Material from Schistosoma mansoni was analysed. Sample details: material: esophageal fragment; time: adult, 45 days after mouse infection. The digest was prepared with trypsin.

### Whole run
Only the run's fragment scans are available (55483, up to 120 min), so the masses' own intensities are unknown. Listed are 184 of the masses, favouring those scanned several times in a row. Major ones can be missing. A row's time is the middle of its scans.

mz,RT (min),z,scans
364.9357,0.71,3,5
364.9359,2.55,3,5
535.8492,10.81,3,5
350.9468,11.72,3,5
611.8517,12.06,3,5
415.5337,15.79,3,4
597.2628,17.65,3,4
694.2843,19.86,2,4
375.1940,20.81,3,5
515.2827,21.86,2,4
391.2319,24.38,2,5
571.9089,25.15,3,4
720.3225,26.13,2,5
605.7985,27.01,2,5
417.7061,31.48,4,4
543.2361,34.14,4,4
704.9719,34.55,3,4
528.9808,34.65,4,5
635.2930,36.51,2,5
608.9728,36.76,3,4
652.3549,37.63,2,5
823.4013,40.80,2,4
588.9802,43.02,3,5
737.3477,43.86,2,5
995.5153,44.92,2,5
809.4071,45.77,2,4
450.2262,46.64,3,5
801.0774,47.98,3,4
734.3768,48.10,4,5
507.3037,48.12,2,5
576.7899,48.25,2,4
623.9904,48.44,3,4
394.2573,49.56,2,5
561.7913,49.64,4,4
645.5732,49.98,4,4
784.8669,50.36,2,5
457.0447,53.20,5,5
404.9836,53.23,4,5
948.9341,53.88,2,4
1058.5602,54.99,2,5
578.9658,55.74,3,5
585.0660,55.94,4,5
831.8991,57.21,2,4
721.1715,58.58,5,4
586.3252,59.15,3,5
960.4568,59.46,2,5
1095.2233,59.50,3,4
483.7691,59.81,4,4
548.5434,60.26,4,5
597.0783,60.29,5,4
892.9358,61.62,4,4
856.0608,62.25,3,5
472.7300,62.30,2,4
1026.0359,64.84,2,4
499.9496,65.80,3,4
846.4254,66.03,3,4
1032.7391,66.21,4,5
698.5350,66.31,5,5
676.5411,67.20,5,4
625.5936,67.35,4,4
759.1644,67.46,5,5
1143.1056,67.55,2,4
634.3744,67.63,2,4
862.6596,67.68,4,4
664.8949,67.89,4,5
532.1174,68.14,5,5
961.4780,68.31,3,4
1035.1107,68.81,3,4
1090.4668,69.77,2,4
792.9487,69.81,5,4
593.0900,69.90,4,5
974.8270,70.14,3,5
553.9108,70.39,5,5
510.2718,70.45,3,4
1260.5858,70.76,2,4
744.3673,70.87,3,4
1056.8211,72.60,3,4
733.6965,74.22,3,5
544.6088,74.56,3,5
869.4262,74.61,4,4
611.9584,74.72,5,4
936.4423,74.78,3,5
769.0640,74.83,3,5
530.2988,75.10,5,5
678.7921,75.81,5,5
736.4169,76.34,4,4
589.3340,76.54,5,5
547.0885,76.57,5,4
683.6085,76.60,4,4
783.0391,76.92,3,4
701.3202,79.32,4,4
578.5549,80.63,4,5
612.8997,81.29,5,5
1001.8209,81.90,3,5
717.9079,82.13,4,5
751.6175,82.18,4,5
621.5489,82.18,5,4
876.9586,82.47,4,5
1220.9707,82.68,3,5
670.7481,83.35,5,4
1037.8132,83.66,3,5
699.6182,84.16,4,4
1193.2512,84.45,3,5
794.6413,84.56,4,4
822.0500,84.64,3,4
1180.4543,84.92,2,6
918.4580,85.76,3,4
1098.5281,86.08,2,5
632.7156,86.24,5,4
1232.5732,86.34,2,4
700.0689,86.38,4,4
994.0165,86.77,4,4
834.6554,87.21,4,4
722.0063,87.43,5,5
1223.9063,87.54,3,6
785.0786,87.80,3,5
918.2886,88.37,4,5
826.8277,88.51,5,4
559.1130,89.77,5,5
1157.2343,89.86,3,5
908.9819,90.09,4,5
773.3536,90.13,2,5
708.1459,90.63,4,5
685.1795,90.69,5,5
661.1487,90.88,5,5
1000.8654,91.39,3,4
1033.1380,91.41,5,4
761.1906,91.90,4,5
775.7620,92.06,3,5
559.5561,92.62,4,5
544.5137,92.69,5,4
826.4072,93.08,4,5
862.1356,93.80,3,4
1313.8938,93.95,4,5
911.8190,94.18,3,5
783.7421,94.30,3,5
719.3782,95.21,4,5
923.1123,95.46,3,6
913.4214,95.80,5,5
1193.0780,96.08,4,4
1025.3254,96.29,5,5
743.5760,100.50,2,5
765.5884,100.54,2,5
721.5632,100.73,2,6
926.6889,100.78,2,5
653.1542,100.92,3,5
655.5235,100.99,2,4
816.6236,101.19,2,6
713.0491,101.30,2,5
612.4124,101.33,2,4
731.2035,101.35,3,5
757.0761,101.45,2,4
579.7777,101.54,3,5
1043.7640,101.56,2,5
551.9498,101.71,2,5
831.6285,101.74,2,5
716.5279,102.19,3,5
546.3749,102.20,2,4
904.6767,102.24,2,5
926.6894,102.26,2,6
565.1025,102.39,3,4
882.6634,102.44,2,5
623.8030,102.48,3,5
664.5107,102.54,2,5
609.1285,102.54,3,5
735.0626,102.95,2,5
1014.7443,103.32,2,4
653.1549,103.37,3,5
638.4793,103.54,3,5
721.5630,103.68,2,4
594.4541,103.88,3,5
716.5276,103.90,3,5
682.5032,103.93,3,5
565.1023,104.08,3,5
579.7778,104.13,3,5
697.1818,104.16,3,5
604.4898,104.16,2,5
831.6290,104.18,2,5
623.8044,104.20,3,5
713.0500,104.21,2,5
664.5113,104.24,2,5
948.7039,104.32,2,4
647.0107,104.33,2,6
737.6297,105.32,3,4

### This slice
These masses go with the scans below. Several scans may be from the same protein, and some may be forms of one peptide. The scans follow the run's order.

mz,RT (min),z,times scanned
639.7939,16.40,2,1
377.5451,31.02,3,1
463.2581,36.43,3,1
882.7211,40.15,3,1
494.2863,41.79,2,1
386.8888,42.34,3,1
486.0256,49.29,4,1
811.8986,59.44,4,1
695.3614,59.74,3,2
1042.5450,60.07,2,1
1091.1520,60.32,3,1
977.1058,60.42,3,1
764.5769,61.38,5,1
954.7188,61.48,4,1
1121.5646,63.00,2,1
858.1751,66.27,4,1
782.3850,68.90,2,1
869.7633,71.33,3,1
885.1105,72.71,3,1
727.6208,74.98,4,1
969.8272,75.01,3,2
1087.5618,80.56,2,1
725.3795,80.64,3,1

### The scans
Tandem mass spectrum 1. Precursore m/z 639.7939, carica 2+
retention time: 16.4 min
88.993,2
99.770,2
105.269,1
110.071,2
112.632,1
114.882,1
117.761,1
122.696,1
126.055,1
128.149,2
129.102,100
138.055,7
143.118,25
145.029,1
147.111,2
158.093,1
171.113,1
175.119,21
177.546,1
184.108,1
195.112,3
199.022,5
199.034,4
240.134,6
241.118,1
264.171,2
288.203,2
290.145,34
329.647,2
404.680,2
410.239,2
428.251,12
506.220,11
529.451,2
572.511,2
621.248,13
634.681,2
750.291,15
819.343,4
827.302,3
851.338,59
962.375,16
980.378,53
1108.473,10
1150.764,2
Call: GIKETEDTDDR [99%]
Labelled peaks:
88.993,2 = none
99.770,2 = none
105.269,1 = none
110.071,2 = none
112.632,1 = none
114.882,1 = none
117.761,1 = none
122.696,1 = none
126.055,1 = none
128.149,2 = none
129.102,100 = none
138.055,7 = none
143.118,25 = a2
145.029,1 = none
147.111,2 = none
158.093,1 = y1-NH3
171.113,1 = b2
175.119,21 = y1
177.546,1 = none
184.108,1 = none
195.112,3 = none
199.022,5 = none
199.034,4 = none
240.134,6 = none
241.118,1 = none
264.171,2 = none
288.203,2 = none
290.145,34 = y2
329.647,2 = none
404.680,2 = none
410.239,2 = b4-H2O
428.251,12 = b4
506.220,11 = y4
529.451,2 = none
572.511,2 = none
621.248,13 = y5
634.681,2 = none
750.291,15 = y6
819.343,4 = none
827.302,3 = none
851.338,59 = y7
962.375,16 = y8-H2O
980.378,53 = y8
1108.473,10 = y9
1150.764,2 = none

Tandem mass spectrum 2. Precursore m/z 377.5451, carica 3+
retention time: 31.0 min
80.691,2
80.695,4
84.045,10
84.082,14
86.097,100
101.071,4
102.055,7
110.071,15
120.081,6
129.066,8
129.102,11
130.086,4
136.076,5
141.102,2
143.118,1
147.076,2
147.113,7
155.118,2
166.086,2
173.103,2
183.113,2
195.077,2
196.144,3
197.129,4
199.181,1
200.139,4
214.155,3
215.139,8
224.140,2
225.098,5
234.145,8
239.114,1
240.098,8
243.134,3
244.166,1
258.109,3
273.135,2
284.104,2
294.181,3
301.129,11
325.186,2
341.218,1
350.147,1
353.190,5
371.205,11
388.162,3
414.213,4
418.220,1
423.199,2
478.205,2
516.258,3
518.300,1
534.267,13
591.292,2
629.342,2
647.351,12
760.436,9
Call: IEQLLYHSK [99%]
Labelled peaks:
80.691,2 = none
80.695,4 = none
84.045,10 = Imm-E-H2O
84.082,14 = Imm-K-NH3
86.097,100 = Imm-L/I
101.071,4 = Imm-Q
102.055,7 = Imm-E
110.071,15 = Imm-H
120.081,6 = none
129.066,8 = none
129.102,11 = y1-H2O
130.086,4 = y1-NH3
136.076,5 = Imm-Y
141.102,2 = none
143.118,1 = none
147.076,2 = none
147.113,7 = y1
155.118,2 = none
166.086,2 = none
173.103,2 = none
183.113,2 = none
195.077,2 = none
196.144,3 = none
197.129,4 = none
199.181,1 = none
200.139,4 = none
214.155,3 = none
215.139,8 = a2
224.140,2 = none
225.098,5 = internal HS
234.145,8 = y2
239.114,1 = none
240.098,8 = internal EQ-H2O
243.134,3 = b2
244.166,1 = none
258.109,3 = internal EQ
273.135,2 = internal YH-CO
284.104,2 = none
294.181,3 = none
301.129,11 = internal YH
325.186,2 = none
341.218,1 = none
350.147,1 = none
353.190,5 = y3-H2O
371.205,11 = y3
388.162,3 = internal YHS
414.213,4 = internal LYH
418.220,1 = none
423.199,2 = none
478.205,2 = none
516.258,3 = y4-H2O
518.300,1 = internal QLLY
534.267,13 = y4
591.292,2 = none
629.342,2 = y5-H2O
647.351,12 = y5
760.436,9 = none

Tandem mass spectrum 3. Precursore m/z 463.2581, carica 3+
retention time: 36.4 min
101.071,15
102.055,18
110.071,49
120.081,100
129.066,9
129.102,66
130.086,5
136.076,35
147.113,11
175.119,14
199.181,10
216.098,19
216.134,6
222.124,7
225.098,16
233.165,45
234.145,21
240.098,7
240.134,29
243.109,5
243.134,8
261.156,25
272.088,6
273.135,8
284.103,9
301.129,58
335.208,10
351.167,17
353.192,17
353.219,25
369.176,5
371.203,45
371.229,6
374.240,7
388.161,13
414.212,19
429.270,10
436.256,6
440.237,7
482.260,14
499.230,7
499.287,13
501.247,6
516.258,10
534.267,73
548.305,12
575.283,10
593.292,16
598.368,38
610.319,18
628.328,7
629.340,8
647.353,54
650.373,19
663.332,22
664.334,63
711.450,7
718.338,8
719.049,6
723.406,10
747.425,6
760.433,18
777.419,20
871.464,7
Against scan 2, the neutral mass is about 257.14 Da heavier. The peaks in common include that scan's y1, y2, y3, y4 and y5.
Call: EKIEQLLYHSK [99%]
Labelled peaks:
101.071,15 = Imm-Q
102.055,18 = a1
110.071,49 = Imm-H
120.081,100 = none
129.066,9 = none
129.102,66 = y1-H2O
130.086,5 = y1-NH3
136.076,35 = Imm-Y
147.113,11 = y1
175.119,14 = none
199.181,10 = none
216.098,19 = none
216.134,6 = y2-H2O
222.124,7 = none
225.098,16 = none
233.165,45 = none
234.145,21 = y2
240.098,7 = none
240.134,29 = b2-H2O
243.109,5 = none
243.134,8 = none
261.156,25 = none
272.088,6 = none
273.135,8 = none
284.103,9 = none
301.129,58 = none
335.208,10 = none
351.167,17 = none
353.192,17 = y3-H2O
353.219,25 = b3-H2O
369.176,5 = none
371.203,45 = y3
371.229,6 = b3
374.240,7 = none
388.161,13 = internal YHS
414.212,19 = internal LYH
429.270,10 = none
436.256,6 = none
440.237,7 = none
482.260,14 = b4-H2O
499.230,7 = none
499.287,13 = internal KIEQ
501.247,6 = internal LYHS
516.258,10 = y4-H2O
534.267,73 = y4
548.305,12 = none
575.283,10 = none
593.292,16 = none
598.368,38 = none
610.319,18 = b5-H2O
628.328,7 = b5
629.340,8 = y5-H2O
647.353,54 = y5
650.373,19 = none
663.332,22 = none
664.334,63 = none
711.450,7 = none
718.338,8 = none
719.049,6 = none
723.406,10 = b6-H2O
747.425,6 = none
760.433,18 = y6
777.419,20 = none
871.464,7 = y7-NH3

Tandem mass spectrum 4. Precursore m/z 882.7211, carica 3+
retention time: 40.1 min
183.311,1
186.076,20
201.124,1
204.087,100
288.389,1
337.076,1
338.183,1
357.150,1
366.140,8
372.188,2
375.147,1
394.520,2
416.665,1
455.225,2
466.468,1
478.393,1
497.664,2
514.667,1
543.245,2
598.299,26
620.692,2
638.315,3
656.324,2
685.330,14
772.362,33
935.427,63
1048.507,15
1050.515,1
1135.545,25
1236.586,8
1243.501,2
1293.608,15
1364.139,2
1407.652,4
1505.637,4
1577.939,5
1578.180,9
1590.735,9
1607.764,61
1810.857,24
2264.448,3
Call: LSNGTSIYSSPYYR, glycosylated (about 1038 Da of glycan, composition uncertain) [90%]
Labelled peaks:
183.311,1 = none
186.076,20 = HexNAc-H2O oxonium
201.124,1 = b2
204.087,100 = HexNAc oxonium
288.389,1 = none
337.076,1 = none
338.183,1 = y2
357.150,1 = none
366.140,8 = HexHexNAc oxonium
372.188,2 = b4
375.147,1 = none
394.520,2 = none
416.665,1 = none
455.225,2 = b5-H2O
466.468,1 = none
478.393,1 = none
497.664,2 = none
514.667,1 = none
543.245,2 = b6-NH3
598.299,26 = y4
620.692,2 = none
638.315,3 = none
656.324,2 = b7-NH3
685.330,14 = y5
772.362,33 = y6
935.427,63 = y7
1048.507,15 = y8
1050.515,1 = none
1135.545,25 = y9
1236.586,8 = y10
1243.501,2 = none
1293.608,15 = y11
1364.139,2 = none
1407.652,4 = y12
1505.637,4 = none
1577.939,5 = none
1578.180,9 = none
1590.735,9 = none
1607.764,61 = Y0
1810.857,24 = Y1
2264.448,3 = none

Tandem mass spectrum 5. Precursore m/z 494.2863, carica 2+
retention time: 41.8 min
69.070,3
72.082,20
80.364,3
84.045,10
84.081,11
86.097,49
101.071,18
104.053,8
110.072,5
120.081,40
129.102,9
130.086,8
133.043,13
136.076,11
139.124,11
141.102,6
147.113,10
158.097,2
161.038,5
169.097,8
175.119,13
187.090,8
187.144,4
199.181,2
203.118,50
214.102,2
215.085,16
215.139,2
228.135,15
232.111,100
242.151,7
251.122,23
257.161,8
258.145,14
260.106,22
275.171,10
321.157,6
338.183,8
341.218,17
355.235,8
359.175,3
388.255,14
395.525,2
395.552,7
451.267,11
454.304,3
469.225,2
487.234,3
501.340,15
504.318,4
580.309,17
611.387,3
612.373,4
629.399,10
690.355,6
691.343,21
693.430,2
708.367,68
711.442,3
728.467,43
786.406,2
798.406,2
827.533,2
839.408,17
Call: C[Carbamidomethyl]VVQLLQK [99%]
Labelled peaks:
69.070,3 = none
72.082,20 = Imm-V
80.364,3 = none
84.045,10 = Imm-Q-NH3
84.081,11 = Imm-K-NH3
86.097,49 = Imm-L/I
101.071,18 = Imm-Q
104.053,8 = none
110.072,5 = none
120.081,40 = none
129.102,9 = y1-H2O
130.086,8 = y1-NH3
133.043,13 = a1
136.076,11 = none
139.124,11 = none
141.102,6 = none
147.113,10 = y1
158.097,2 = none
161.038,5 = none
169.097,8 = none
175.119,13 = none
187.090,8 = none
187.144,4 = none
199.181,2 = none
203.118,50 = none
214.102,2 = none
215.085,16 = none
215.139,2 = none
228.135,15 = internal VQ
232.111,100 = a2
242.151,7 = internal QL
251.122,23 = none
257.161,8 = y2-H2O
258.145,14 = y2-NH3
260.106,22 = b2
275.171,10 = y2
321.157,6 = none
338.183,8 = none
341.218,17 = internal VQL
355.235,8 = internal QLL
359.175,3 = b3
388.255,14 = y3
395.525,2 = none
395.552,7 = none
451.267,11 = none
454.304,3 = internal VQLL
469.225,2 = b4-H2O
487.234,3 = b4
501.340,15 = y4
504.318,4 = none
580.309,17 = none
611.387,3 = none
612.373,4 = y5-NH3
629.399,10 = y5
690.355,6 = none
691.343,21 = none
693.430,2 = none
708.367,68 = none
711.442,3 = y6-NH3
728.467,43 = y6
786.406,2 = none
798.406,2 = none
827.533,2 = y7
839.408,17 = none

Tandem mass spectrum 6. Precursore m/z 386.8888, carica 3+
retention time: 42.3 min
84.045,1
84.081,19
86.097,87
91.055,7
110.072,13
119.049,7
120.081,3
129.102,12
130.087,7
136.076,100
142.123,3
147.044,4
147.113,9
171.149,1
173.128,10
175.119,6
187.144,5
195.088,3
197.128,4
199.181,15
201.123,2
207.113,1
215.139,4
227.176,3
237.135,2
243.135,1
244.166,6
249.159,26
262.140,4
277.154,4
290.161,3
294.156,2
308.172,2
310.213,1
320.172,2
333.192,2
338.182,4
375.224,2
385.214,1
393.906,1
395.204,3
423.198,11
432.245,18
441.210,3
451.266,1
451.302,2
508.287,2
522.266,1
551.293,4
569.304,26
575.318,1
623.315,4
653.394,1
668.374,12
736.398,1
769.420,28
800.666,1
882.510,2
Call: YLITVHGLDK [99%]
Labelled peaks:
84.045,1 = none
84.081,19 = Imm-K-NH3
86.097,87 = Imm-L/I
91.055,7 = none
110.072,13 = Imm-H
119.049,7 = none
120.081,3 = none
129.102,12 = y1-H2O
130.087,7 = y1-NH3
136.076,100 = Imm-Y
142.123,3 = none
147.044,4 = none
147.113,9 = y1
171.149,1 = none
173.128,10 = internal TV-CO
175.119,6 = none
187.144,5 = internal IT-CO
195.088,3 = internal HG
197.128,4 = internal IT-H2O
199.181,15 = internal LI-CO
201.123,2 = internal TV
207.113,1 = none
215.139,4 = internal IT
227.176,3 = internal LI
237.135,2 = internal VH
243.135,1 = none
244.166,6 = none
249.159,26 = a2
262.140,4 = y2
277.154,4 = b2
290.161,3 = none
294.156,2 = internal VHG
308.172,2 = internal HGL
310.213,1 = none
320.172,2 = internal TVH-H2O
333.192,2 = none
338.182,4 = internal TVH
375.224,2 = y3
385.214,1 = y7++
393.906,1 = none
395.204,3 = internal TVHG
423.198,11 = internal HGLD
432.245,18 = y4
441.210,3 = none
451.266,1 = internal ITVH
451.302,2 = none
508.287,2 = none
522.266,1 = none
551.293,4 = y5-H2O
569.304,26 = y5
575.318,1 = none
623.315,4 = none
653.394,1 = none
668.374,12 = y6
736.398,1 = none
769.420,28 = y7
800.666,1 = none
882.510,2 = y8

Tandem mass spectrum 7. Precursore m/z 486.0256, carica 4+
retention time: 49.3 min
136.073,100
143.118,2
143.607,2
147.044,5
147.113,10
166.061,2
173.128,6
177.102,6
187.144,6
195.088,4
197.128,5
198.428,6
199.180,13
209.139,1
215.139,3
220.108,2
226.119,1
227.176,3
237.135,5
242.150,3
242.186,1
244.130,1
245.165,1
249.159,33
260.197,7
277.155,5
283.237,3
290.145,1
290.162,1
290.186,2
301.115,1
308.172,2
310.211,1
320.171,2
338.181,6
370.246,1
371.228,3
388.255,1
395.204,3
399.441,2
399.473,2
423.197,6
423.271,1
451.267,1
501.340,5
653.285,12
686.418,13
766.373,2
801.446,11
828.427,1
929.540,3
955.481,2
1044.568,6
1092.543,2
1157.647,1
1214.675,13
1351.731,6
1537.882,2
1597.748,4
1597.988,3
Relative to scan 6, this peptide measures about 782.43 Da heavier. Shared peaks include that scan's b2 and y1. Shifted by that mass: that scan's y2 to 1044.568 (y9 here), y3 to 1157.647 (y10 here), y4 to 1214.675 (y11 here), y5 to 1351.731 (y12 here).
Call: YLITVHGLDKDGQLQIK [99%]
Labelled peaks:
136.073,100 = none
143.118,2 = none
143.607,2 = none
147.044,5 = none
147.113,10 = y1
166.061,2 = none
173.128,6 = none
177.102,6 = none
187.144,6 = internal IT-CO
195.088,4 = internal HG
197.128,5 = internal IT-H2O
198.428,6 = none
199.180,13 = internal LI-CO
209.139,1 = internal VH-CO
215.139,3 = internal IT
220.108,2 = none
226.119,1 = none
227.176,3 = internal LI
237.135,5 = internal VH
242.150,3 = internal QL
242.186,1 = y2-H2O
244.130,1 = internal DK
245.165,1 = none
249.159,33 = a2
260.197,7 = y2
277.155,5 = b2
283.237,3 = none
290.145,1 = none
290.162,1 = none
290.186,2 = none
301.115,1 = internal DGQ
308.172,2 = internal HGL
310.211,1 = none
320.171,2 = internal TVH-H2O
338.181,6 = internal TVH
370.246,1 = y3-H2O
371.228,3 = y3-NH3
388.255,1 = y3
395.204,3 = internal TVHG
399.441,2 = none
399.473,2 = none
423.197,6 = internal HGLD
423.271,1 = none
451.267,1 = internal ITVH
501.340,5 = y4
653.285,12 = none
686.418,13 = y6
766.373,2 = none
801.446,11 = y7
828.427,1 = none
929.540,3 = y8
955.481,2 = none
1044.568,6 = y9
1092.543,2 = none
1157.647,1 = y10
1214.675,13 = y11
1351.731,6 = y12
1537.882,2 = none
1597.748,4 = none
1597.988,3 = none

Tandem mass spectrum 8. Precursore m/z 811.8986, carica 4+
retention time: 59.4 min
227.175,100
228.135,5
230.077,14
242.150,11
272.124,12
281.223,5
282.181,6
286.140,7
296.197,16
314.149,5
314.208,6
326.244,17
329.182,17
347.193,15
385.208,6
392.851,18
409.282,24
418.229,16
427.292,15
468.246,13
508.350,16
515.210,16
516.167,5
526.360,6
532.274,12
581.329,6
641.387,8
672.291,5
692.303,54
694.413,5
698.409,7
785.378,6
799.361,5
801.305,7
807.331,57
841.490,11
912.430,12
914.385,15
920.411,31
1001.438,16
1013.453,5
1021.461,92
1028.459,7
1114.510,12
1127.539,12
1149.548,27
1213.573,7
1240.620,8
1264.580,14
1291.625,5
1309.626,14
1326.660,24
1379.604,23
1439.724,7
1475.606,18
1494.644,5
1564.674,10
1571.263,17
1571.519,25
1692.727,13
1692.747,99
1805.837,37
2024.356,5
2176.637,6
Call: ILVTVDGLNDDGNLIGAANDDKTLDC[Carbamidomethyl]NAEAK [99%]
Labelled peaks:
227.175,100 = b2
228.135,5 = internal LN
230.077,14 = internal ND
242.150,11 = internal IGA
272.124,12 = internal VDG
281.223,5 = none
282.181,6 = none
286.140,7 = internal DGL
296.197,16 = internal LVT-H2O
314.149,5 = internal GAAN
314.208,6 = internal LVT
326.244,17 = b3
329.182,17 = y3-H2O
347.193,15 = y3
385.208,6 = internal VDGL
392.851,18 = none
409.282,24 = b4-H2O
418.229,16 = y4
427.292,15 = b4
468.246,13 = none
508.350,16 = b5-H2O
515.210,16 = none
516.167,5 = none
526.360,6 = b5
532.274,12 = y5
581.329,6 = none
641.387,8 = b6
672.291,5 = none
692.303,54 = y6
694.413,5 = none
698.409,7 = b7
785.378,6 = none
799.361,5 = none
801.305,7 = none
807.331,57 = y7
841.490,11 = none
912.430,12 = none
914.385,15 = none
920.411,31 = y8
1001.438,16 = none
1013.453,5 = none
1021.461,92 = y9
1028.459,7 = none
1114.510,12 = none
1127.539,12 = none
1149.548,27 = y10
1213.573,7 = none
1240.620,8 = none
1264.580,14 = y11
1291.625,5 = none
1309.626,14 = b13-NH3
1326.660,24 = b13
1379.604,23 = y12
1439.724,7 = b14
1475.606,18 = none
1494.644,5 = none
1564.674,10 = none
1571.263,17 = none
1571.519,25 = none
1692.727,13 = none
1692.747,99 = y16
1805.837,37 = y17
2024.356,5 = none
2176.637,6 = none

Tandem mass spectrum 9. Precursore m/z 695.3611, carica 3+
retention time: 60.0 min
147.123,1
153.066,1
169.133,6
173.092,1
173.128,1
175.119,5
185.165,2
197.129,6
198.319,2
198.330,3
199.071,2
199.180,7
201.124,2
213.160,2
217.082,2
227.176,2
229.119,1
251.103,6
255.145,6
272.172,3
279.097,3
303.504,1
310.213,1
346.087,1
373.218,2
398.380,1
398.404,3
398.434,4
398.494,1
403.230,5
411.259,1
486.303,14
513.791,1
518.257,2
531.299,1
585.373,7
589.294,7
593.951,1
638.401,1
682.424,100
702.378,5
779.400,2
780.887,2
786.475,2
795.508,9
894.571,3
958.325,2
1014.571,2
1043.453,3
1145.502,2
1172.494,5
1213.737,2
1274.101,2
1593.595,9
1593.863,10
Call: LLTESDEEGSEVIPVITPR [99%]
Labelled peaks:
147.123,1 = none
153.066,1 = none
169.133,6 = internal PV-CO
173.092,1 = none
173.128,1 = none
175.119,5 = y1
185.165,2 = internal VI-CO
197.129,6 = internal PV
198.319,2 = none
198.330,3 = none
199.071,2 = internal ES-H2O
199.180,7 = a2
201.124,2 = internal EV-CO
213.160,2 = internal VI
217.082,2 = internal ES
227.176,2 = b2
229.119,1 = internal EV
251.103,6 = none
255.145,6 = y2-NH3
272.172,3 = y2
279.097,3 = none
303.504,1 = none
310.213,1 = b3-H2O
346.087,1 = none
373.218,2 = y3
398.380,1 = none
398.404,3 = none
398.434,4 = none
398.494,1 = none
403.230,5 = none
411.259,1 = internal PVIT
486.303,14 = y4
513.791,1 = none
518.257,2 = none
531.299,1 = none
585.373,7 = y5
589.294,7 = none
593.951,1 = none
638.401,1 = none
682.424,100 = y6
702.378,5 = none
779.400,2 = none
780.887,2 = none
786.475,2 = none
795.508,9 = y7
894.571,3 = y8
958.325,2 = none
1014.571,2 = none
1043.453,3 = b10-H2O
1145.502,2 = none
1172.494,5 = b11-H2O
1213.737,2 = none
1274.101,2 = none
1593.595,9 = none
1593.863,10 = none

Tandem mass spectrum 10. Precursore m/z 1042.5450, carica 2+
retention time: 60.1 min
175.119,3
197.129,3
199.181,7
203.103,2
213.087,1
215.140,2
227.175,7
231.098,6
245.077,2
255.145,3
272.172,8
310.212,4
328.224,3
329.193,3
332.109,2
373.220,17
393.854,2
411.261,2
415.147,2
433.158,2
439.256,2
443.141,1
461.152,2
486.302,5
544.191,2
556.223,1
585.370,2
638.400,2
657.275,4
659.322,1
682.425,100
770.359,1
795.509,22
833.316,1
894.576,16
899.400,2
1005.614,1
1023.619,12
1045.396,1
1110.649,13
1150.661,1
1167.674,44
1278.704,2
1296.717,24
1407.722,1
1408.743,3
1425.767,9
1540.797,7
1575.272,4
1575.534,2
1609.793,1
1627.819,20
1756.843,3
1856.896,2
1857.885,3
The same neutral mass as scan 9, at another charge and at about the same time. Shared peaks include scan 9's y1, y2, y3, y4, y5, y6, y7 and y8.
Call: LLTESDEEGSEVIPVITPR [99%]
Labelled peaks:
175.119,3 = y1
197.129,3 = internal PV
199.181,7 = a2
203.103,2 = internal TE-CO
213.087,1 = internal TE-H2O
215.140,2 = internal LT
227.175,7 = b2
231.098,6 = internal TE
245.077,2 = internal DE
255.145,3 = y2-NH3
272.172,8 = y2
310.212,4 = b3-H2O
328.224,3 = b3
329.193,3 = none
332.109,2 = internal ESD
373.220,17 = y3
393.854,2 = none
411.261,2 = internal PVIT
415.147,2 = none
433.158,2 = internal TESD
439.256,2 = b4-H2O
443.141,1 = none
461.152,2 = internal ESDE
486.302,5 = y4
544.191,2 = none
556.223,1 = none
585.370,2 = y5
638.400,2 = none
657.275,4 = none
659.322,1 = b6
682.425,100 = y6
770.359,1 = b7-H2O
795.509,22 = y7
833.316,1 = none
894.576,16 = y8
899.400,2 = b8-H2O
1005.614,1 = y9-H2O
1023.619,12 = y9
1045.396,1 = none
1110.649,13 = y10
1150.661,1 = none
1167.674,44 = y11
1278.704,2 = y12-H2O
1296.717,24 = y12
1407.722,1 = none
1408.743,3 = y13-NH3
1425.767,9 = y13
1540.797,7 = y14
1575.272,4 = none
1575.534,2 = none
1609.793,1 = y15-H2O
1627.819,20 = y15
1756.843,3 = none
1856.896,2 = none
1857.885,3 = none

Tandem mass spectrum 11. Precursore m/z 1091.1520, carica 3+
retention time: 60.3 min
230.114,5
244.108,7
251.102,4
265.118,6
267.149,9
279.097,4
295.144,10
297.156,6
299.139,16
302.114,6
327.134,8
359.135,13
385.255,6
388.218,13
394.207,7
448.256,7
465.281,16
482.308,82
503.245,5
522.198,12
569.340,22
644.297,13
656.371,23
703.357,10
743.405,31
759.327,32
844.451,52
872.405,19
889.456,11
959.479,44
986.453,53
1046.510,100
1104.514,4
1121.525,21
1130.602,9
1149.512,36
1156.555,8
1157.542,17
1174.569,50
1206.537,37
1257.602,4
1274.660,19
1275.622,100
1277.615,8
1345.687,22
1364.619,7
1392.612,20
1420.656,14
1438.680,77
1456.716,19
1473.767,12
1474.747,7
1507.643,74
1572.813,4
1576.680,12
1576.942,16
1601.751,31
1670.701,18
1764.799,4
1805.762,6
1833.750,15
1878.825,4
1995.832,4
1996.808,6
Call: TGDRVDDLNYGWDYYYTQSDTSSSPPIR [99%]
Labelled peaks:
230.114,5 = internal TQ
244.108,7 = internal GW
251.102,4 = internal DY-CO
265.118,6 = internal YT
267.149,9 = none
279.097,4 = internal DY
295.144,10 = none
297.156,6 = none
299.139,16 = internal YY-CO
302.114,6 = internal WD
327.134,8 = internal YY
359.135,13 = internal GWD
385.255,6 = y3
388.218,13 = none
394.207,7 = none
448.256,7 = none
465.281,16 = y4-NH3
482.308,82 = y4
503.245,5 = none
522.198,12 = internal YGWD
569.340,22 = y5
644.297,13 = b6
656.371,23 = y6
703.357,10 = none
743.405,31 = y7
759.327,32 = b7
844.451,52 = y8
872.405,19 = b8
889.456,11 = none
959.479,44 = y9
986.453,53 = b9
1046.510,100 = y10
1104.514,4 = none
1121.525,21 = a10
1130.602,9 = none
1149.512,36 = b10
1156.555,8 = y11-H2O
1157.542,17 = y11-NH3
1174.569,50 = y11
1206.537,37 = b11
1257.602,4 = y12-H2O
1274.660,19 = none
1275.622,100 = y12
1277.615,8 = none
1345.687,22 = none
1364.619,7 = a12
1392.612,20 = b12
1420.656,14 = y13-H2O
1438.680,77 = y13
1456.716,19 = none
1473.767,12 = none
1474.747,7 = none
1507.643,74 = b13
1572.813,4 = none
1576.680,12 = none
1576.942,16 = none
1601.751,31 = y14
1670.701,18 = b14
1764.799,4 = y15
1805.762,6 = none
1833.750,15 = none
1878.825,4 = none
1995.832,4 = none
1996.808,6 = none
Probable second peptide in the scan: FFVNTVQAGSGALSVTVDGPSK/2 at m/z 1091.07, with 295.144 is b2; 388.218 is y4; 503.245 is y5; 703.357 is y7; 889.456 is y9; 1130.602 is y12; 1274.660 is y14; 1345.687 is y15; 1572.813 is y17

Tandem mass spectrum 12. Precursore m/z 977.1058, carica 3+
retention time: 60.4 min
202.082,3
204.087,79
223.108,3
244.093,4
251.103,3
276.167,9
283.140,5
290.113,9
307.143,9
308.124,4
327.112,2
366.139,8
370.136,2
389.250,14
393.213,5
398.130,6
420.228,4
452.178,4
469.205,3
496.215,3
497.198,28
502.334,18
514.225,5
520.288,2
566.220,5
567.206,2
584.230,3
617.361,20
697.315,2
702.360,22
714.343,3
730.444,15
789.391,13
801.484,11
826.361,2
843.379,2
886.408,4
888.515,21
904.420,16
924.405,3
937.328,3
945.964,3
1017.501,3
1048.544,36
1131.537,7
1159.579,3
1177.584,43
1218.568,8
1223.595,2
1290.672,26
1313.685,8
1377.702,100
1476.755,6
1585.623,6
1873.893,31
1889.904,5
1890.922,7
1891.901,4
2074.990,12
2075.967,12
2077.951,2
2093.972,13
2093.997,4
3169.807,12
Call: QGDNVSLEC[Carbamidomethyl]SAIDIITR carrying about 1038 Da of N-glycan of unsettled composition [90%]
Labelled peaks:
202.082,3 = none
204.087,79 = HexNAc oxonium
223.108,3 = none
244.093,4 = none
251.103,3 = none
276.167,9 = y2
283.140,5 = none
290.113,9 = none
307.143,9 = none
308.124,4 = none
327.112,2 = none
366.139,8 = HexHexNAc oxonium
370.136,2 = none
389.250,14 = y3
393.213,5 = none
398.130,6 = b4-NH3
420.228,4 = none
452.178,4 = none
469.205,3 = none
496.215,3 = b5-H2O
497.198,28 = b5-NH3
502.334,18 = y4
514.225,5 = b5
520.288,2 = none
566.220,5 = none
567.206,2 = none
584.230,3 = b6-NH3
617.361,20 = y5
697.315,2 = b7-NH3
702.360,22 = none
714.343,3 = b7
730.444,15 = y6
789.391,13 = none
801.484,11 = y7
826.361,2 = b8-NH3
843.379,2 = b8
886.408,4 = none
888.515,21 = y8
904.420,16 = none
924.405,3 = none
937.328,3 = none
945.964,3 = Y0++
1017.501,3 = none
1048.544,36 = y9
1131.537,7 = none
1159.579,3 = y10-H2O
1177.584,43 = y10
1218.568,8 = none
1223.595,2 = none
1290.672,26 = y11
1313.685,8 = none
1377.702,100 = y12
1476.755,6 = none
1585.623,6 = none
1873.893,31 = none
1889.904,5 = none
1890.922,7 = Y0
1891.901,4 = none
2074.990,12 = none
2075.967,12 = none
2077.951,2 = none
2093.972,13 = none
2093.997,4 = Y1
3169.807,12 = none

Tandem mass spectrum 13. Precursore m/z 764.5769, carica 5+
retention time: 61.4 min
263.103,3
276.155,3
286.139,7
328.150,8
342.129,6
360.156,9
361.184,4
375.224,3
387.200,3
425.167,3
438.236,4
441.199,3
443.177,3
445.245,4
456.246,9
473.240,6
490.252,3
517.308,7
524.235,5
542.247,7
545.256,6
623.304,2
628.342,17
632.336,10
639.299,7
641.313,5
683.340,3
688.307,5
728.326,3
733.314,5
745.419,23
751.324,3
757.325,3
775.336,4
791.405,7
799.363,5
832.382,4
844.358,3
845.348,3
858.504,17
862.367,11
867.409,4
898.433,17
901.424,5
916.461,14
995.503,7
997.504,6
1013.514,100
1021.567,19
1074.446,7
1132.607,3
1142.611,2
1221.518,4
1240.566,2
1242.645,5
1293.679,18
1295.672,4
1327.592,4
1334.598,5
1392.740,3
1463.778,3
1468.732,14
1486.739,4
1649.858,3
Call: GSNKWDSSPDFLINLEKDTAEPETKPPTLDDVEK isolated at M+3 [80%]; alternatively GSNKWDSSPDFLIN[Deamidated]LEKDTAEPETKPPTLDDVEK isolated at M+2 [10%]
Labelled peaks (best match):
263.103,3 = none
276.155,3 = y2
286.139,7 = none
328.150,8 = internal PET
342.129,6 = none
360.156,9 = internal PDF
361.184,4 = none
375.224,3 = y3
387.200,3 = b4
425.167,3 = none
438.236,4 = none
441.199,3 = none
443.177,3 = none
445.245,4 = none
456.246,9 = internal PETK
473.240,6 = internal PDFL
490.252,3 = y4
517.308,7 = none
524.235,5 = none
542.247,7 = internal PTLDD
545.256,6 = none
623.304,2 = none
628.342,17 = none
632.336,10 = none
639.299,7 = internal PPTLDD
641.313,5 = internal PTLDDV
683.340,3 = none
688.307,5 = b6
728.326,3 = none
733.314,5 = none
745.419,23 = none
751.324,3 = none
757.325,3 = b7-H2O
775.336,4 = b7
791.405,7 = none
799.363,5 = none
832.382,4 = none
844.358,3 = b8-H2O
845.348,3 = b8-NH3
858.504,17 = none
862.367,11 = b8
867.409,4 = none
898.433,17 = none
901.424,5 = none
916.461,14 = y8
995.503,7 = y9-H2O
997.504,6 = none
1013.514,100 = y9
1021.567,19 = none
1074.446,7 = b10
1132.607,3 = none
1142.611,2 = none
1221.518,4 = b11
1240.566,2 = none
1242.645,5 = y11
1293.679,18 = none
1295.672,4 = none
1327.592,4 = none
1334.598,5 = b12
1392.740,3 = none
1463.778,3 = none
1468.732,14 = none
1486.739,4 = none
1649.858,3 = none

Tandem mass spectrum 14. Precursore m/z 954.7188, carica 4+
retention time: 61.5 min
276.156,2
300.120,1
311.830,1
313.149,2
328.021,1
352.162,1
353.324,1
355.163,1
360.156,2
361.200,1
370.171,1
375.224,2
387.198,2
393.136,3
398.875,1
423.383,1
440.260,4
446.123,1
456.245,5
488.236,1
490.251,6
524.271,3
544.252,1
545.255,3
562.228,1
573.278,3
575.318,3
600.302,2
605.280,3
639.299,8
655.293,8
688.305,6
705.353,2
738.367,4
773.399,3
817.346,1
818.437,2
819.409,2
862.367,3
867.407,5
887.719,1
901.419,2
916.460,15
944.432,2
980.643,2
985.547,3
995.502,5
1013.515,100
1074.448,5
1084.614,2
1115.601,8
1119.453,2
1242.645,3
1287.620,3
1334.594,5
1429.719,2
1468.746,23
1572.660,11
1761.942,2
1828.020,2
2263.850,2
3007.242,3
Call: GSNKWDSSPDFLINLEKDTAEPETKPPTLDDVEK [90%]
Labelled peaks:
276.156,2 = y2
300.120,1 = internal SPD
311.830,1 = none
313.149,2 = none
328.021,1 = none
352.162,1 = none
353.324,1 = none
355.163,1 = none
360.156,2 = internal PDF
361.200,1 = none
370.171,1 = b4-NH3
375.224,2 = y3
387.198,2 = b4
393.136,3 = none
398.875,1 = none
423.383,1 = none
440.260,4 = none
446.123,1 = none
456.245,5 = internal PETK
488.236,1 = none
490.251,6 = y4
524.271,3 = internal PPTLD
544.252,1 = internal NKWD
545.255,3 = none
562.228,1 = none
573.278,3 = b5
575.318,3 = none
600.302,2 = none
605.280,3 = y5
639.299,8 = internal PPTLDD
655.293,8 = none
688.305,6 = b6
705.353,2 = none
738.367,4 = none
773.399,3 = none
817.346,1 = none
818.437,2 = none
819.409,2 = y7
862.367,3 = b8
867.407,5 = none
887.719,1 = none
901.419,2 = none
916.460,15 = y8
944.432,2 = none
980.643,2 = none
985.547,3 = none
995.502,5 = y9-H2O
1013.515,100 = y9
1074.448,5 = b10
1084.614,2 = none
1115.601,8 = none
1119.453,2 = none
1242.645,3 = y11
1287.620,3 = none
1334.594,5 = b12
1429.719,2 = none
1468.746,23 = y13
1572.660,11 = none
1761.942,2 = none
1828.020,2 = none
2263.850,2 = none
3007.242,3 = none

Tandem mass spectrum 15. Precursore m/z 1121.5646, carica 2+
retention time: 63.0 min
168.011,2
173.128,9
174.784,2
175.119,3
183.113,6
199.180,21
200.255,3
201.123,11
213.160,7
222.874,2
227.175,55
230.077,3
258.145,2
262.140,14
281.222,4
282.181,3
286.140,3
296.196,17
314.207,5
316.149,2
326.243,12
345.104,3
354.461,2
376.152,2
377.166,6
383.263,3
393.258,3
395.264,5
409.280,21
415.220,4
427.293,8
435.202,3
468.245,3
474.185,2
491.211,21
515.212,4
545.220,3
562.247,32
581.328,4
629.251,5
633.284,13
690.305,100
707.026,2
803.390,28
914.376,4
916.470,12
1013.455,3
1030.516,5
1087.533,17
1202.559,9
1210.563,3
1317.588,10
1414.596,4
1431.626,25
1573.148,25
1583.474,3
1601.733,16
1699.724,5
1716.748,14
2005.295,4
Compared with scan 8, the neutral mass is about 1002.45 Da lighter. Recurring here: scan 8's b2, b3 and b4. Moved by the same mass: scan 8's y16 to 690.305 (y7 here), y17 to 803.390 (y8 here).
Call: ILVTVDGLNDDGNLIGAANDDK [99%]
Labelled peaks:
168.011,2 = none
173.128,9 = internal VT-CO
174.784,2 = none
175.119,3 = none
183.113,6 = internal VT-H2O
199.180,21 = a2
200.255,3 = none
201.123,11 = internal VT
213.160,7 = internal LV
222.874,2 = none
227.175,55 = b2
230.077,3 = internal ND
258.145,2 = none
262.140,14 = y2
281.222,4 = none
282.181,3 = none
286.140,3 = internal DGL
296.196,17 = internal LVT-H2O
314.207,5 = internal LVT
316.149,2 = internal TVD
326.243,12 = b3
345.104,3 = internal NDD
354.461,2 = none
376.152,2 = none
377.166,6 = y3
383.263,3 = none
393.258,3 = none
395.264,5 = none
409.280,21 = b4-H2O
415.220,4 = internal VTVD
427.293,8 = b4
435.202,3 = none
468.245,3 = none
474.185,2 = y4-NH3
491.211,21 = y4
515.212,4 = none
545.220,3 = y5-NH3
562.247,32 = y5
581.328,4 = none
629.251,5 = none
633.284,13 = y6
690.305,100 = y7
707.026,2 = none
803.390,28 = y8
914.376,4 = none
916.470,12 = y9
1013.455,3 = none
1030.516,5 = y10
1087.533,17 = y11
1202.559,9 = y12
1210.563,3 = none
1317.588,10 = y13
1414.596,4 = y14-NH3
1431.626,25 = y14
1573.148,25 = none
1583.474,3 = none
1601.733,16 = y16
1699.724,5 = y17-NH3
1716.748,14 = y17
2005.295,4 = none

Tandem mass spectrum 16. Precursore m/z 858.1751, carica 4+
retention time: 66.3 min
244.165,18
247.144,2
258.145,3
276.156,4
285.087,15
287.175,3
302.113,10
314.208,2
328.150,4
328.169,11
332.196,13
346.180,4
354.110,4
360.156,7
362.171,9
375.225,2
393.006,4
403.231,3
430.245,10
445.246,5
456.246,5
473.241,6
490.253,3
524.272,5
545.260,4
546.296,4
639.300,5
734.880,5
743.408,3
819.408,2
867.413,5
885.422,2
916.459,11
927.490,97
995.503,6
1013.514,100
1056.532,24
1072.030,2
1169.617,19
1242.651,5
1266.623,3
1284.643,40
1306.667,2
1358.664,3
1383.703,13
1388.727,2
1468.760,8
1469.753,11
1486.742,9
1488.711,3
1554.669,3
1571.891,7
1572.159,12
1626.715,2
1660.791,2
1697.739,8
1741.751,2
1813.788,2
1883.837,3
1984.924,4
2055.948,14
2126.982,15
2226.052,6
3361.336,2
Relative to scan 14, the neutral mass is about 386.17 Da lighter. The peaks in common include scan 14's y2, y3, y4, y7, y8, y9, y11 and y13.
Call: WDSSPDFLINLEKDTAEPETKPPTLDDVEK [90%]
Labelled peaks:
244.165,18 = none
247.144,2 = none
258.145,3 = y2-H2O
276.156,4 = y2
285.087,15 = none
287.175,3 = none
302.113,10 = b2
314.208,2 = none
328.150,4 = internal PET
328.169,11 = none
332.196,13 = none
346.180,4 = none
354.110,4 = none
360.156,7 = internal PDF
362.171,9 = none
375.225,2 = y3
393.006,4 = none
403.231,3 = none
430.245,10 = none
445.246,5 = none
456.246,5 = internal PETK
473.241,6 = internal PDFL
490.253,3 = y4
524.272,5 = internal PPTLD
545.260,4 = none
546.296,4 = none
639.300,5 = internal PPTLDD
734.880,5 = y13++
743.408,3 = none
819.408,2 = y7
867.413,5 = none
885.422,2 = none
916.459,11 = y8
927.490,97 = none
995.503,6 = y9-H2O
1013.514,100 = y9
1056.532,24 = none
1072.030,2 = none
1169.617,19 = none
1242.651,5 = y11
1266.623,3 = none
1284.643,40 = none
1306.667,2 = none
1358.664,3 = none
1383.703,13 = none
1388.727,2 = none
1468.760,8 = y13
1469.753,11 = y13 isotope
1486.742,9 = none
1488.711,3 = none
1554.669,3 = none
1571.891,7 = none
1572.159,12 = none
1626.715,2 = none
1660.791,2 = b14
1697.739,8 = none
1741.751,2 = none
1813.788,2 = none
1883.837,3 = none
1984.924,4 = none
2055.948,14 = none
2126.982,15 = none
2226.052,6 = none
3361.336,2 = none
Probable second peptide in the scan: AIFVDLEPNVVDEVR/2 at m/z 857.96, with 332.196 is b3; 403.231 is y3; 546.296 is b5; 927.490 is y8; 1056.532 is y9; 1169.617 is y10; 1284.643 is y11; 1383.703 is y12

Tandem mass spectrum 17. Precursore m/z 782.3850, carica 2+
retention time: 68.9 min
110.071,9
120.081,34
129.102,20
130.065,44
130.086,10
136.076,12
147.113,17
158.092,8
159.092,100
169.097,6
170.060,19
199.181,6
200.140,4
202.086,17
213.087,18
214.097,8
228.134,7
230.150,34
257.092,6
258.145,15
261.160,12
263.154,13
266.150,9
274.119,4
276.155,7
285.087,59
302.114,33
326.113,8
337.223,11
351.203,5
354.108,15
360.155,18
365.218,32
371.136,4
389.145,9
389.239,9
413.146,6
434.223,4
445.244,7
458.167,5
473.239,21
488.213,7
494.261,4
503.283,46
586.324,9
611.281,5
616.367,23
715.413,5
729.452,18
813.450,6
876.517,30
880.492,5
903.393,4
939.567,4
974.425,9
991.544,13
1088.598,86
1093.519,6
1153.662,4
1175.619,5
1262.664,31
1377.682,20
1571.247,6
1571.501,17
Call: WDSSPDFLINLEK [99%]
Labelled peaks:
110.071,9 = none
120.081,34 = Imm-F
129.102,20 = y1-H2O
130.065,44 = none
130.086,10 = y1-NH3
136.076,12 = none
147.113,17 = y1
158.092,8 = none
159.092,100 = Imm-W
169.097,6 = none
170.060,19 = none
199.181,6 = none
200.140,4 = internal IN-CO
202.086,17 = none
213.087,18 = internal PD
214.097,8 = none
228.134,7 = internal IN
230.150,34 = none
257.092,6 = none
258.145,15 = y2-H2O
261.160,12 = internal FL
263.154,13 = none
266.150,9 = none
274.119,4 = a2
276.155,7 = y2
285.087,59 = none
302.114,33 = b2
326.113,8 = none
337.223,11 = none
351.203,5 = none
354.108,15 = none
360.155,18 = internal PDF
365.218,32 = none
371.136,4 = b3-H2O
389.145,9 = b3
389.239,9 = y3
413.146,6 = none
434.223,4 = none
445.244,7 = none
458.167,5 = b4-H2O
473.239,21 = internal PDFL
488.213,7 = none
494.261,4 = none
503.283,46 = y4
586.324,9 = internal PDFLI
611.281,5 = none
616.367,23 = y5
715.413,5 = none
729.452,18 = y6
813.450,6 = none
876.517,30 = y7
880.492,5 = none
903.393,4 = none
939.567,4 = none
974.425,9 = none
991.544,13 = y8
1088.598,86 = y9
1093.519,6 = none
1153.662,4 = none
1175.619,5 = none
1262.664,31 = y11
1377.682,20 = y12
1571.247,6 = none
1571.501,17 = none

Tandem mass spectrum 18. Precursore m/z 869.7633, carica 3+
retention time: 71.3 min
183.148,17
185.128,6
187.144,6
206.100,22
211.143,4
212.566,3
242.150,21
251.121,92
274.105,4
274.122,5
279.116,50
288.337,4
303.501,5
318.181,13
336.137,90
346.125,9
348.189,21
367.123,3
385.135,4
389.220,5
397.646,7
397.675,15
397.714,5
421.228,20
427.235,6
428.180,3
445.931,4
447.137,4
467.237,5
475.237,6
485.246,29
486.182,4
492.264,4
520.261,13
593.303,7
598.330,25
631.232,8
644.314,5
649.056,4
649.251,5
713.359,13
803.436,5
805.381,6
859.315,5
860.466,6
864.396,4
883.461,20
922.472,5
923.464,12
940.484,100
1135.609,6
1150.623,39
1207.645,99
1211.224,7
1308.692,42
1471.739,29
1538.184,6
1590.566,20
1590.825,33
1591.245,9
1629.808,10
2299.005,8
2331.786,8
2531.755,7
Call: MFGIAITEDGTYTGPIGGLDLHSNK [99%]
Labelled peaks:
183.148,17 = internal PI-CO
185.128,6 = internal IA
187.144,6 = none
206.100,22 = none
211.143,4 = internal PI
212.566,3 = none
242.150,21 = internal GIA
251.121,92 = a2
274.105,4 = internal DGT
274.122,5 = none
279.116,50 = b2
288.337,4 = none
303.501,5 = none
318.181,13 = internal FGI
336.137,90 = b3
346.125,9 = internal TED
348.189,21 = y3
367.123,3 = none
385.135,4 = none
389.220,5 = internal FGIA
397.646,7 = none
397.675,15 = none
397.714,5 = none
421.228,20 = none
427.235,6 = none
428.180,3 = none
445.931,4 = none
447.137,4 = none
467.237,5 = y4-H2O
475.237,6 = none
485.246,29 = y4
486.182,4 = none
492.264,4 = a5
520.261,13 = b5
593.303,7 = none
598.330,25 = y5
631.232,8 = none
644.314,5 = none
649.056,4 = none
649.251,5 = none
713.359,13 = y6
803.436,5 = none
805.381,6 = none
859.315,5 = none
860.466,6 = none
864.396,4 = none
883.461,20 = y8
922.472,5 = y9-H2O
923.464,12 = y9-NH3
940.484,100 = y9
1135.609,6 = none
1150.623,39 = y11
1207.645,99 = y12
1211.224,7 = none
1308.692,42 = y13
1471.739,29 = y14
1538.184,6 = none
1590.566,20 = none
1590.825,33 = none
1591.245,9 = none
1629.808,10 = y16
2299.005,8 = none
2331.786,8 = none
2531.755,7 = none

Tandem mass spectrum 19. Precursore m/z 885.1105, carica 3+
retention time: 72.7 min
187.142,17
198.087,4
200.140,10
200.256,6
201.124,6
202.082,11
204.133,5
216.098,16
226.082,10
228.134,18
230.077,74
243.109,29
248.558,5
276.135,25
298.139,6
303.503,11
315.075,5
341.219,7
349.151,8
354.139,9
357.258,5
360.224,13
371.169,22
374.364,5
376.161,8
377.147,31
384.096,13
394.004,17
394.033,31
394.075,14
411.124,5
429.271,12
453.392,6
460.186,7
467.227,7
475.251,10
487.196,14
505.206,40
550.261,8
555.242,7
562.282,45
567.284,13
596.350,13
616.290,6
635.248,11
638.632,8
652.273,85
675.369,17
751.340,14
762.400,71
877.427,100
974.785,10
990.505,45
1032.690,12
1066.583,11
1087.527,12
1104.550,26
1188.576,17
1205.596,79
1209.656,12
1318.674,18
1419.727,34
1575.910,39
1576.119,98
Call: [Carbamidomethyl]-GDFQFVQNQLTITNLDSLSDNVK [75%]; alternatively anything else [25%]
Labelled peaks:
187.142,17 = none
198.087,4 = internal TN-H2O
200.140,10 = internal VQ-CO
200.256,6 = none
201.124,6 = internal SL
202.082,11 = a2
204.133,5 = none
216.098,16 = internal TN
226.082,10 = none
228.134,18 = internal VQ
230.077,74 = b2
243.109,29 = internal QN
248.558,5 = none
276.135,25 = internal FQ
298.139,6 = none
303.503,11 = none
315.075,5 = none
341.219,7 = none
349.151,8 = a3
354.139,9 = none
357.258,5 = none
360.224,13 = y3
371.169,22 = internal QNQ
374.364,5 = none
376.161,8 = none
377.147,31 = b3
384.096,13 = none
394.004,17 = none
394.033,31 = none
394.075,14 = none
411.124,5 = none
429.271,12 = internal LTIT
453.392,6 = none
460.186,7 = none
467.227,7 = none
475.251,10 = y4
487.196,14 = b4-H2O
505.206,40 = b4
550.261,8 = none
555.242,7 = none
562.282,45 = y5
567.284,13 = none
596.350,13 = none
616.290,6 = none
635.248,11 = b5-NH3
638.632,8 = none
652.273,85 = b5
675.369,17 = y6
751.340,14 = b6
762.400,71 = y7
877.427,100 = y8
974.785,10 = none
990.505,45 = y9
1032.690,12 = none
1066.583,11 = none
1087.527,12 = y10-NH3
1104.550,26 = y10
1188.576,17 = y11-NH3
1205.596,79 = y11
1209.656,12 = none
1318.674,18 = y12
1419.727,34 = y13
1575.910,39 = none
1576.119,98 = none

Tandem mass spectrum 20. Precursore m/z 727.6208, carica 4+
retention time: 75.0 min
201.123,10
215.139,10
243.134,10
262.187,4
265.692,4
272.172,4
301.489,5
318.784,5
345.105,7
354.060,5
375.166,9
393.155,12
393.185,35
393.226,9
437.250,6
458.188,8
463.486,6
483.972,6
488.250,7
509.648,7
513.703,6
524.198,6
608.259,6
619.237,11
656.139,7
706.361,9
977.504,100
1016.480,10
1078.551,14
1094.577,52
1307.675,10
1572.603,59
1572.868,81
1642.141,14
Call: LEESPGGYLSILLNDDLTPKDEAYVR [60%]; alternatively anything else [40%]
Labelled peaks:
201.123,10 = none
215.139,10 = a2
243.134,10 = b2
262.187,4 = none
265.692,4 = none
272.172,4 = none
301.489,5 = none
318.784,5 = none
345.105,7 = internal NDD
354.060,5 = none
375.166,9 = internal PGGY
393.155,12 = none
393.185,35 = none
393.226,9 = none
437.250,6 = y3
458.188,8 = internal LNDD
463.486,6 = none
483.972,6 = none
488.250,7 = internal PGGYL
509.648,7 = none
513.703,6 = none
524.198,6 = none
608.259,6 = none
619.237,11 = none
656.139,7 = none
706.361,9 = none
977.504,100 = y8
1016.480,10 = none
1078.551,14 = y9
1094.577,52 = none
1307.675,10 = none
1572.603,59 = none
1572.868,81 = none
1642.141,14 = none

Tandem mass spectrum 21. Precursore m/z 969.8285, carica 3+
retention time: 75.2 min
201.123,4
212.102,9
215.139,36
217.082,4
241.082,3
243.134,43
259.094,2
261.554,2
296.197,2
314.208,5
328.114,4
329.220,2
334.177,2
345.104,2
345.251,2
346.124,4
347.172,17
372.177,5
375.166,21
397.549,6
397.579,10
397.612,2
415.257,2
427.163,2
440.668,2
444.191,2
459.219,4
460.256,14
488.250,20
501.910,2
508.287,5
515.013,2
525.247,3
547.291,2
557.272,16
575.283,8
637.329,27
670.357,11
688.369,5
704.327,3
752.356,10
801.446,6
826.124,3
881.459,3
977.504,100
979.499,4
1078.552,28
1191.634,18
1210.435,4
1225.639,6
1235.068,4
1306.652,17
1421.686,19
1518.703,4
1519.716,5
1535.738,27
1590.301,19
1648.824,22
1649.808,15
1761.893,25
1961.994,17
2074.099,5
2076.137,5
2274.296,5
Call: LEESPGGYLSILLNDDLTPKDEAYVR [99%]
Labelled peaks:
201.123,4 = internal LS
212.102,9 = internal PGG
215.139,36 = a2
217.082,4 = internal ES
241.082,3 = internal EE-H2O
243.134,43 = b2
259.094,2 = internal EE
261.554,2 = none
296.197,2 = internal LSI-H2O
314.208,5 = internal LSI
328.114,4 = internal EES-H2O
329.220,2 = none
334.177,2 = internal GYL
345.104,2 = internal NDD
345.251,2 = none
346.124,4 = internal EES
347.172,17 = none
372.177,5 = b3
375.166,21 = internal PGGY
397.549,6 = none
397.579,10 = none
397.612,2 = none
415.257,2 = none
427.163,2 = none
440.668,2 = none
444.191,2 = none
459.219,4 = none
460.256,14 = none
488.250,20 = internal PGGYL
501.910,2 = none
508.287,5 = y4
515.013,2 = none
525.247,3 = none
547.291,2 = none
557.272,16 = none
575.283,8 = internal PGGYLS
637.329,27 = y5
670.357,11 = none
688.369,5 = none
704.327,3 = internal PKDEAY
752.356,10 = y6
801.446,6 = none
826.124,3 = none
881.459,3 = y15++
977.504,100 = y8
979.499,4 = none
1078.552,28 = y9
1191.634,18 = y10
1210.435,4 = none
1225.639,6 = none
1235.068,4 = none
1306.652,17 = y11
1421.686,19 = y12
1518.703,4 = y13-NH3
1519.716,5 = y13-NH3 isotope
1535.738,27 = y13
1590.301,19 = none
1648.824,22 = y14
1649.808,15 = none
1761.893,25 = y15
1961.994,17 = none
2074.099,5 = none
2076.137,5 = none
2274.296,5 = none

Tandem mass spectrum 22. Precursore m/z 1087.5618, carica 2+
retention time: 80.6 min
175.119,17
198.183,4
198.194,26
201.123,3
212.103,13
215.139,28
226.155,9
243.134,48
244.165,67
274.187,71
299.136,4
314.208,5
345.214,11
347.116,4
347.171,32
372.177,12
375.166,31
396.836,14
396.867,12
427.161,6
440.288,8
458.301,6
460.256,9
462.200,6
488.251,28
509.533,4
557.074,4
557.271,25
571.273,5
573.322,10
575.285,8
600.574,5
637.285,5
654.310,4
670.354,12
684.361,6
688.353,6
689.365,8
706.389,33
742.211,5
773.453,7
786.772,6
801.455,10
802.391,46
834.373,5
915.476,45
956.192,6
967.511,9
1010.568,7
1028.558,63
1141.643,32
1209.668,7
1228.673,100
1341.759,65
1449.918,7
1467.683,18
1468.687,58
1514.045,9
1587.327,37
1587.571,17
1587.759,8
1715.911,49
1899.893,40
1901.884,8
Relative to scan 21, the neutral mass is about 733.35 Da lighter. The peaks in common include scan 21's b2 and b3. Moved by the same mass: scan 21's y13 to 802.391 (y7 here), y14 to 915.476 (y8 here), y15 to 1028.558 (y9 here).
Call: LEESPGGYLSILLNDDLTPK [99%]
Labelled peaks:
175.119,17 = none
198.183,4 = none
198.194,26 = none
201.123,3 = internal LS
212.103,13 = internal PGG
215.139,28 = a2
226.155,9 = y2-H2O
243.134,48 = b2
244.165,67 = y2
274.187,71 = none
299.136,4 = internal SPGG
314.208,5 = internal LSI
345.214,11 = y3
347.116,4 = none
347.171,32 = none
372.177,12 = b3
375.166,31 = internal PGGY
396.836,14 = none
396.867,12 = none
427.161,6 = none
440.288,8 = y4-H2O
458.301,6 = y4
460.256,9 = none
462.200,6 = none
488.251,28 = internal PGGYL
509.533,4 = none
557.074,4 = none
557.271,25 = none
571.273,5 = none
573.322,10 = y5
575.285,8 = internal PGGYLS
600.574,5 = none
637.285,5 = none
654.310,4 = none
670.354,12 = none
684.361,6 = none
688.353,6 = y6
689.365,8 = none
706.389,33 = none
742.211,5 = none
773.453,7 = none
786.772,6 = none
801.455,10 = none
802.391,46 = y7
834.373,5 = none
915.476,45 = y8
956.192,6 = none
967.511,9 = none
1010.568,7 = none
1028.558,63 = y9
1141.643,32 = y10
1209.668,7 = none
1228.673,100 = y11
1341.759,65 = y12
1449.918,7 = none
1467.683,18 = none
1468.687,58 = none
1514.045,9 = none
1587.327,37 = none
1587.571,17 = none
1587.759,8 = none
1715.911,49 = y16
1899.893,40 = none
1901.884,8 = none

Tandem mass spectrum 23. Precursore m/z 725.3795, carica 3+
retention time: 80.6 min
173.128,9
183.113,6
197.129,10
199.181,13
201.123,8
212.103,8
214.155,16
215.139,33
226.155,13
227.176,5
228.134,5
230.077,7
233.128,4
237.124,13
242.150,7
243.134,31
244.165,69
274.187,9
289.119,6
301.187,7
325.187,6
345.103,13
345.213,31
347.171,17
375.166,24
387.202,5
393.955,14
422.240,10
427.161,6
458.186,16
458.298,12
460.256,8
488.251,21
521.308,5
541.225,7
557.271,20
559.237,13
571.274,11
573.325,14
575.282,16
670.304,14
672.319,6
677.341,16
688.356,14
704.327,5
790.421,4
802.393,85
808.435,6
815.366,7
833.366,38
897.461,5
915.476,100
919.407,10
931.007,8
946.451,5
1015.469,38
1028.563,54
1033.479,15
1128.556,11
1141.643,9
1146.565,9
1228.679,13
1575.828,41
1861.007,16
The same neutral mass as scan 22, at another charge and at about the same time. Shared peaks include scan 22's y4, y5, y6, y7, y8, y9, y10 and y11.
Call: LEESPGGYLSILLNDDLTPK [99%]
Labelled peaks:
173.128,9 = internal LS-CO
183.113,6 = internal LS-H2O
197.129,10 = none
199.181,13 = internal IL-CO
201.123,8 = internal LS
212.103,8 = internal PGG
214.155,16 = none
215.139,33 = a2
226.155,13 = y2-H2O
227.176,5 = internal IL
228.134,5 = internal LN
230.077,7 = internal ND
233.128,4 = none
237.124,13 = none
242.150,7 = none
243.134,31 = b2
244.165,69 = y2
274.187,9 = none
289.119,6 = none
301.187,7 = none
325.187,6 = none
345.103,13 = internal NDD
345.213,31 = y3
347.171,17 = none
375.166,24 = internal PGGY
387.202,5 = none
393.955,14 = none
422.240,10 = none
427.161,6 = none
458.186,16 = internal LNDD
458.298,12 = y4
460.256,8 = none
488.251,21 = internal PGGYL
521.308,5 = none
541.225,7 = none
557.271,20 = none
559.237,13 = none
571.274,11 = none
573.325,14 = y5
575.282,16 = internal PGGYLS
670.304,14 = b7
672.319,6 = none
677.341,16 = none
688.356,14 = y6
704.327,5 = none
790.421,4 = none
802.393,85 = y7
808.435,6 = none
815.366,7 = none
833.366,38 = b8
897.461,5 = y8-H2O
915.476,100 = y8
919.407,10 = none
931.007,8 = none
946.451,5 = b9
1015.469,38 = b10-H2O
1028.563,54 = y9
1033.479,15 = b10
1128.556,11 = b11-H2O
1141.643,9 = y10
1146.565,9 = b11
1228.679,13 = y11
1575.828,41 = none
1861.007,16 = none

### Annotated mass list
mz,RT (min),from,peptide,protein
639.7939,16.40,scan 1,GIKETEDTDDR,Basement membrane-specific heparan sulfate proteoglycan core protein (A0A5K4F322)
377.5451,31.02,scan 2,IEQLLYHSK,Basement membrane-specific heparan sulfate proteoglycan core protein (A0A5K4F322)
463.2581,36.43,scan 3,EKIEQLLYHSK,Basement membrane-specific heparan sulfate proteoglycan core protein (A0A5K4F322)
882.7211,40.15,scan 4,"LSNGTSIYSSPYYR, glycosylated (about 1038 Da of glycan, composition uncertain)",Basement membrane-specific heparan sulfate proteoglycan core protein (A0A5K4F322)
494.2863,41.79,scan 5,C[Carbamidomethyl]VVQLLQK,Basement membrane-specific heparan sulfate proteoglycan core protein (A0A5K4F322)
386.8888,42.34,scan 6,YLITVHGLDK,Basement membrane-specific heparan sulfate proteoglycan core protein (A0A5K4F322)
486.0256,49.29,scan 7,YLITVHGLDKDGQLQIK,Basement membrane-specific heparan sulfate proteoglycan core protein (A0A5K4F322)
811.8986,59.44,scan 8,ILVTVDGLNDDGNLIGAANDDKTLDC[Carbamidomethyl]NAEAK,Basement membrane-specific heparan sulfate proteoglycan core protein (A0A5K4F322)
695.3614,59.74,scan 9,LLTESDEEGSEVIPVITPR,Basement membrane-specific heparan sulfate proteoglycan core protein (A0A5K4F322)
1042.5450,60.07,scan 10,LLTESDEEGSEVIPVITPR,Basement membrane-specific heparan sulfate proteoglycan core protein (A0A5K4F322)
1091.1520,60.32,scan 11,TGDRVDDLNYGWDYYYTQSDTSSSPPIR,Basement membrane-specific heparan sulfate proteoglycan core protein (A0A5K4F322)
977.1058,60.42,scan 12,"QGDNVSLEC[Carbamidomethyl]SAIDIITR, glycosylated (about 1038 Da of glycan, composition uncertain)",Basement membrane-specific heparan sulfate proteoglycan core protein (A0A5K4F322)
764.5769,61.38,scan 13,GSNKWDSSPDFLINLEKDTAEPETKPPTLDDVEK isolated at M+3 (uncertain),Basement membrane-specific heparan sulfate proteoglycan core protein (A0A5K4F322)
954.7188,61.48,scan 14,GSNKWDSSPDFLINLEKDTAEPETKPPTLDDVEK,Basement membrane-specific heparan sulfate proteoglycan core protein (A0A5K4F322)
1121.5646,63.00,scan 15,ILVTVDGLNDDGNLIGAANDDK,Basement membrane-specific heparan sulfate proteoglycan core protein (A0A5K4F322)
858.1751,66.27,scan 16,WDSSPDFLINLEKDTAEPETKPPTLDDVEK,Basement membrane-specific heparan sulfate proteoglycan core protein (A0A5K4F322)
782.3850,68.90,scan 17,WDSSPDFLINLEK,Basement membrane-specific heparan sulfate proteoglycan core protein (A0A5K4F322)
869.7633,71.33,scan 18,MFGIAITEDGTYTGPIGGLDLHSNK,Basement membrane-specific heparan sulfate proteoglycan core protein (A0A5K4F322)
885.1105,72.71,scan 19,[Carbamidomethyl]-GDFQFVQNQLTITNLDSLSDNVK (uncertain),"Basement membrane-specific heparan sulfate proteoglycan core protein (A0A5K4F322), if the peptide is right"
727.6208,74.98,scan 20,LEESPGGYLSILLNDDLTPKDEAYVR (uncertain),"Basement membrane-specific heparan sulfate proteoglycan core protein (A0A5K4F322), if the peptide is right"
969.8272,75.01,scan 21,LEESPGGYLSILLNDDLTPKDEAYVR,Basement membrane-specific heparan sulfate proteoglycan core protein (A0A5K4F322)
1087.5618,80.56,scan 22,LEESPGGYLSILLNDDLTPK,Basement membrane-specific heparan sulfate proteoglycan core protein (A0A5K4F322)
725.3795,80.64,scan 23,LEESPGGYLSILLNDDLTPK,Basement membrane-specific heparan sulfate proteoglycan core protein (A0A5K4F322)

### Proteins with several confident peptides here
- Scans 1, 2, 3, 4, 5, 6, 7, 8, 9, 10, 11, 12, 13, 14, 15, 16, 17, 18, 21, 22 and 23: 18 peptides of Basement membrane-specific heparan sulfate proteoglycan core protein (A0A5K4F322). These scans cover residues 4621-4648, 4658-4683, 4686-4752, 4805-4838, 4850-4891, 4970-5005 and 5215-5222 of its 6807 residues. Scans 19 and 20 may belong here too.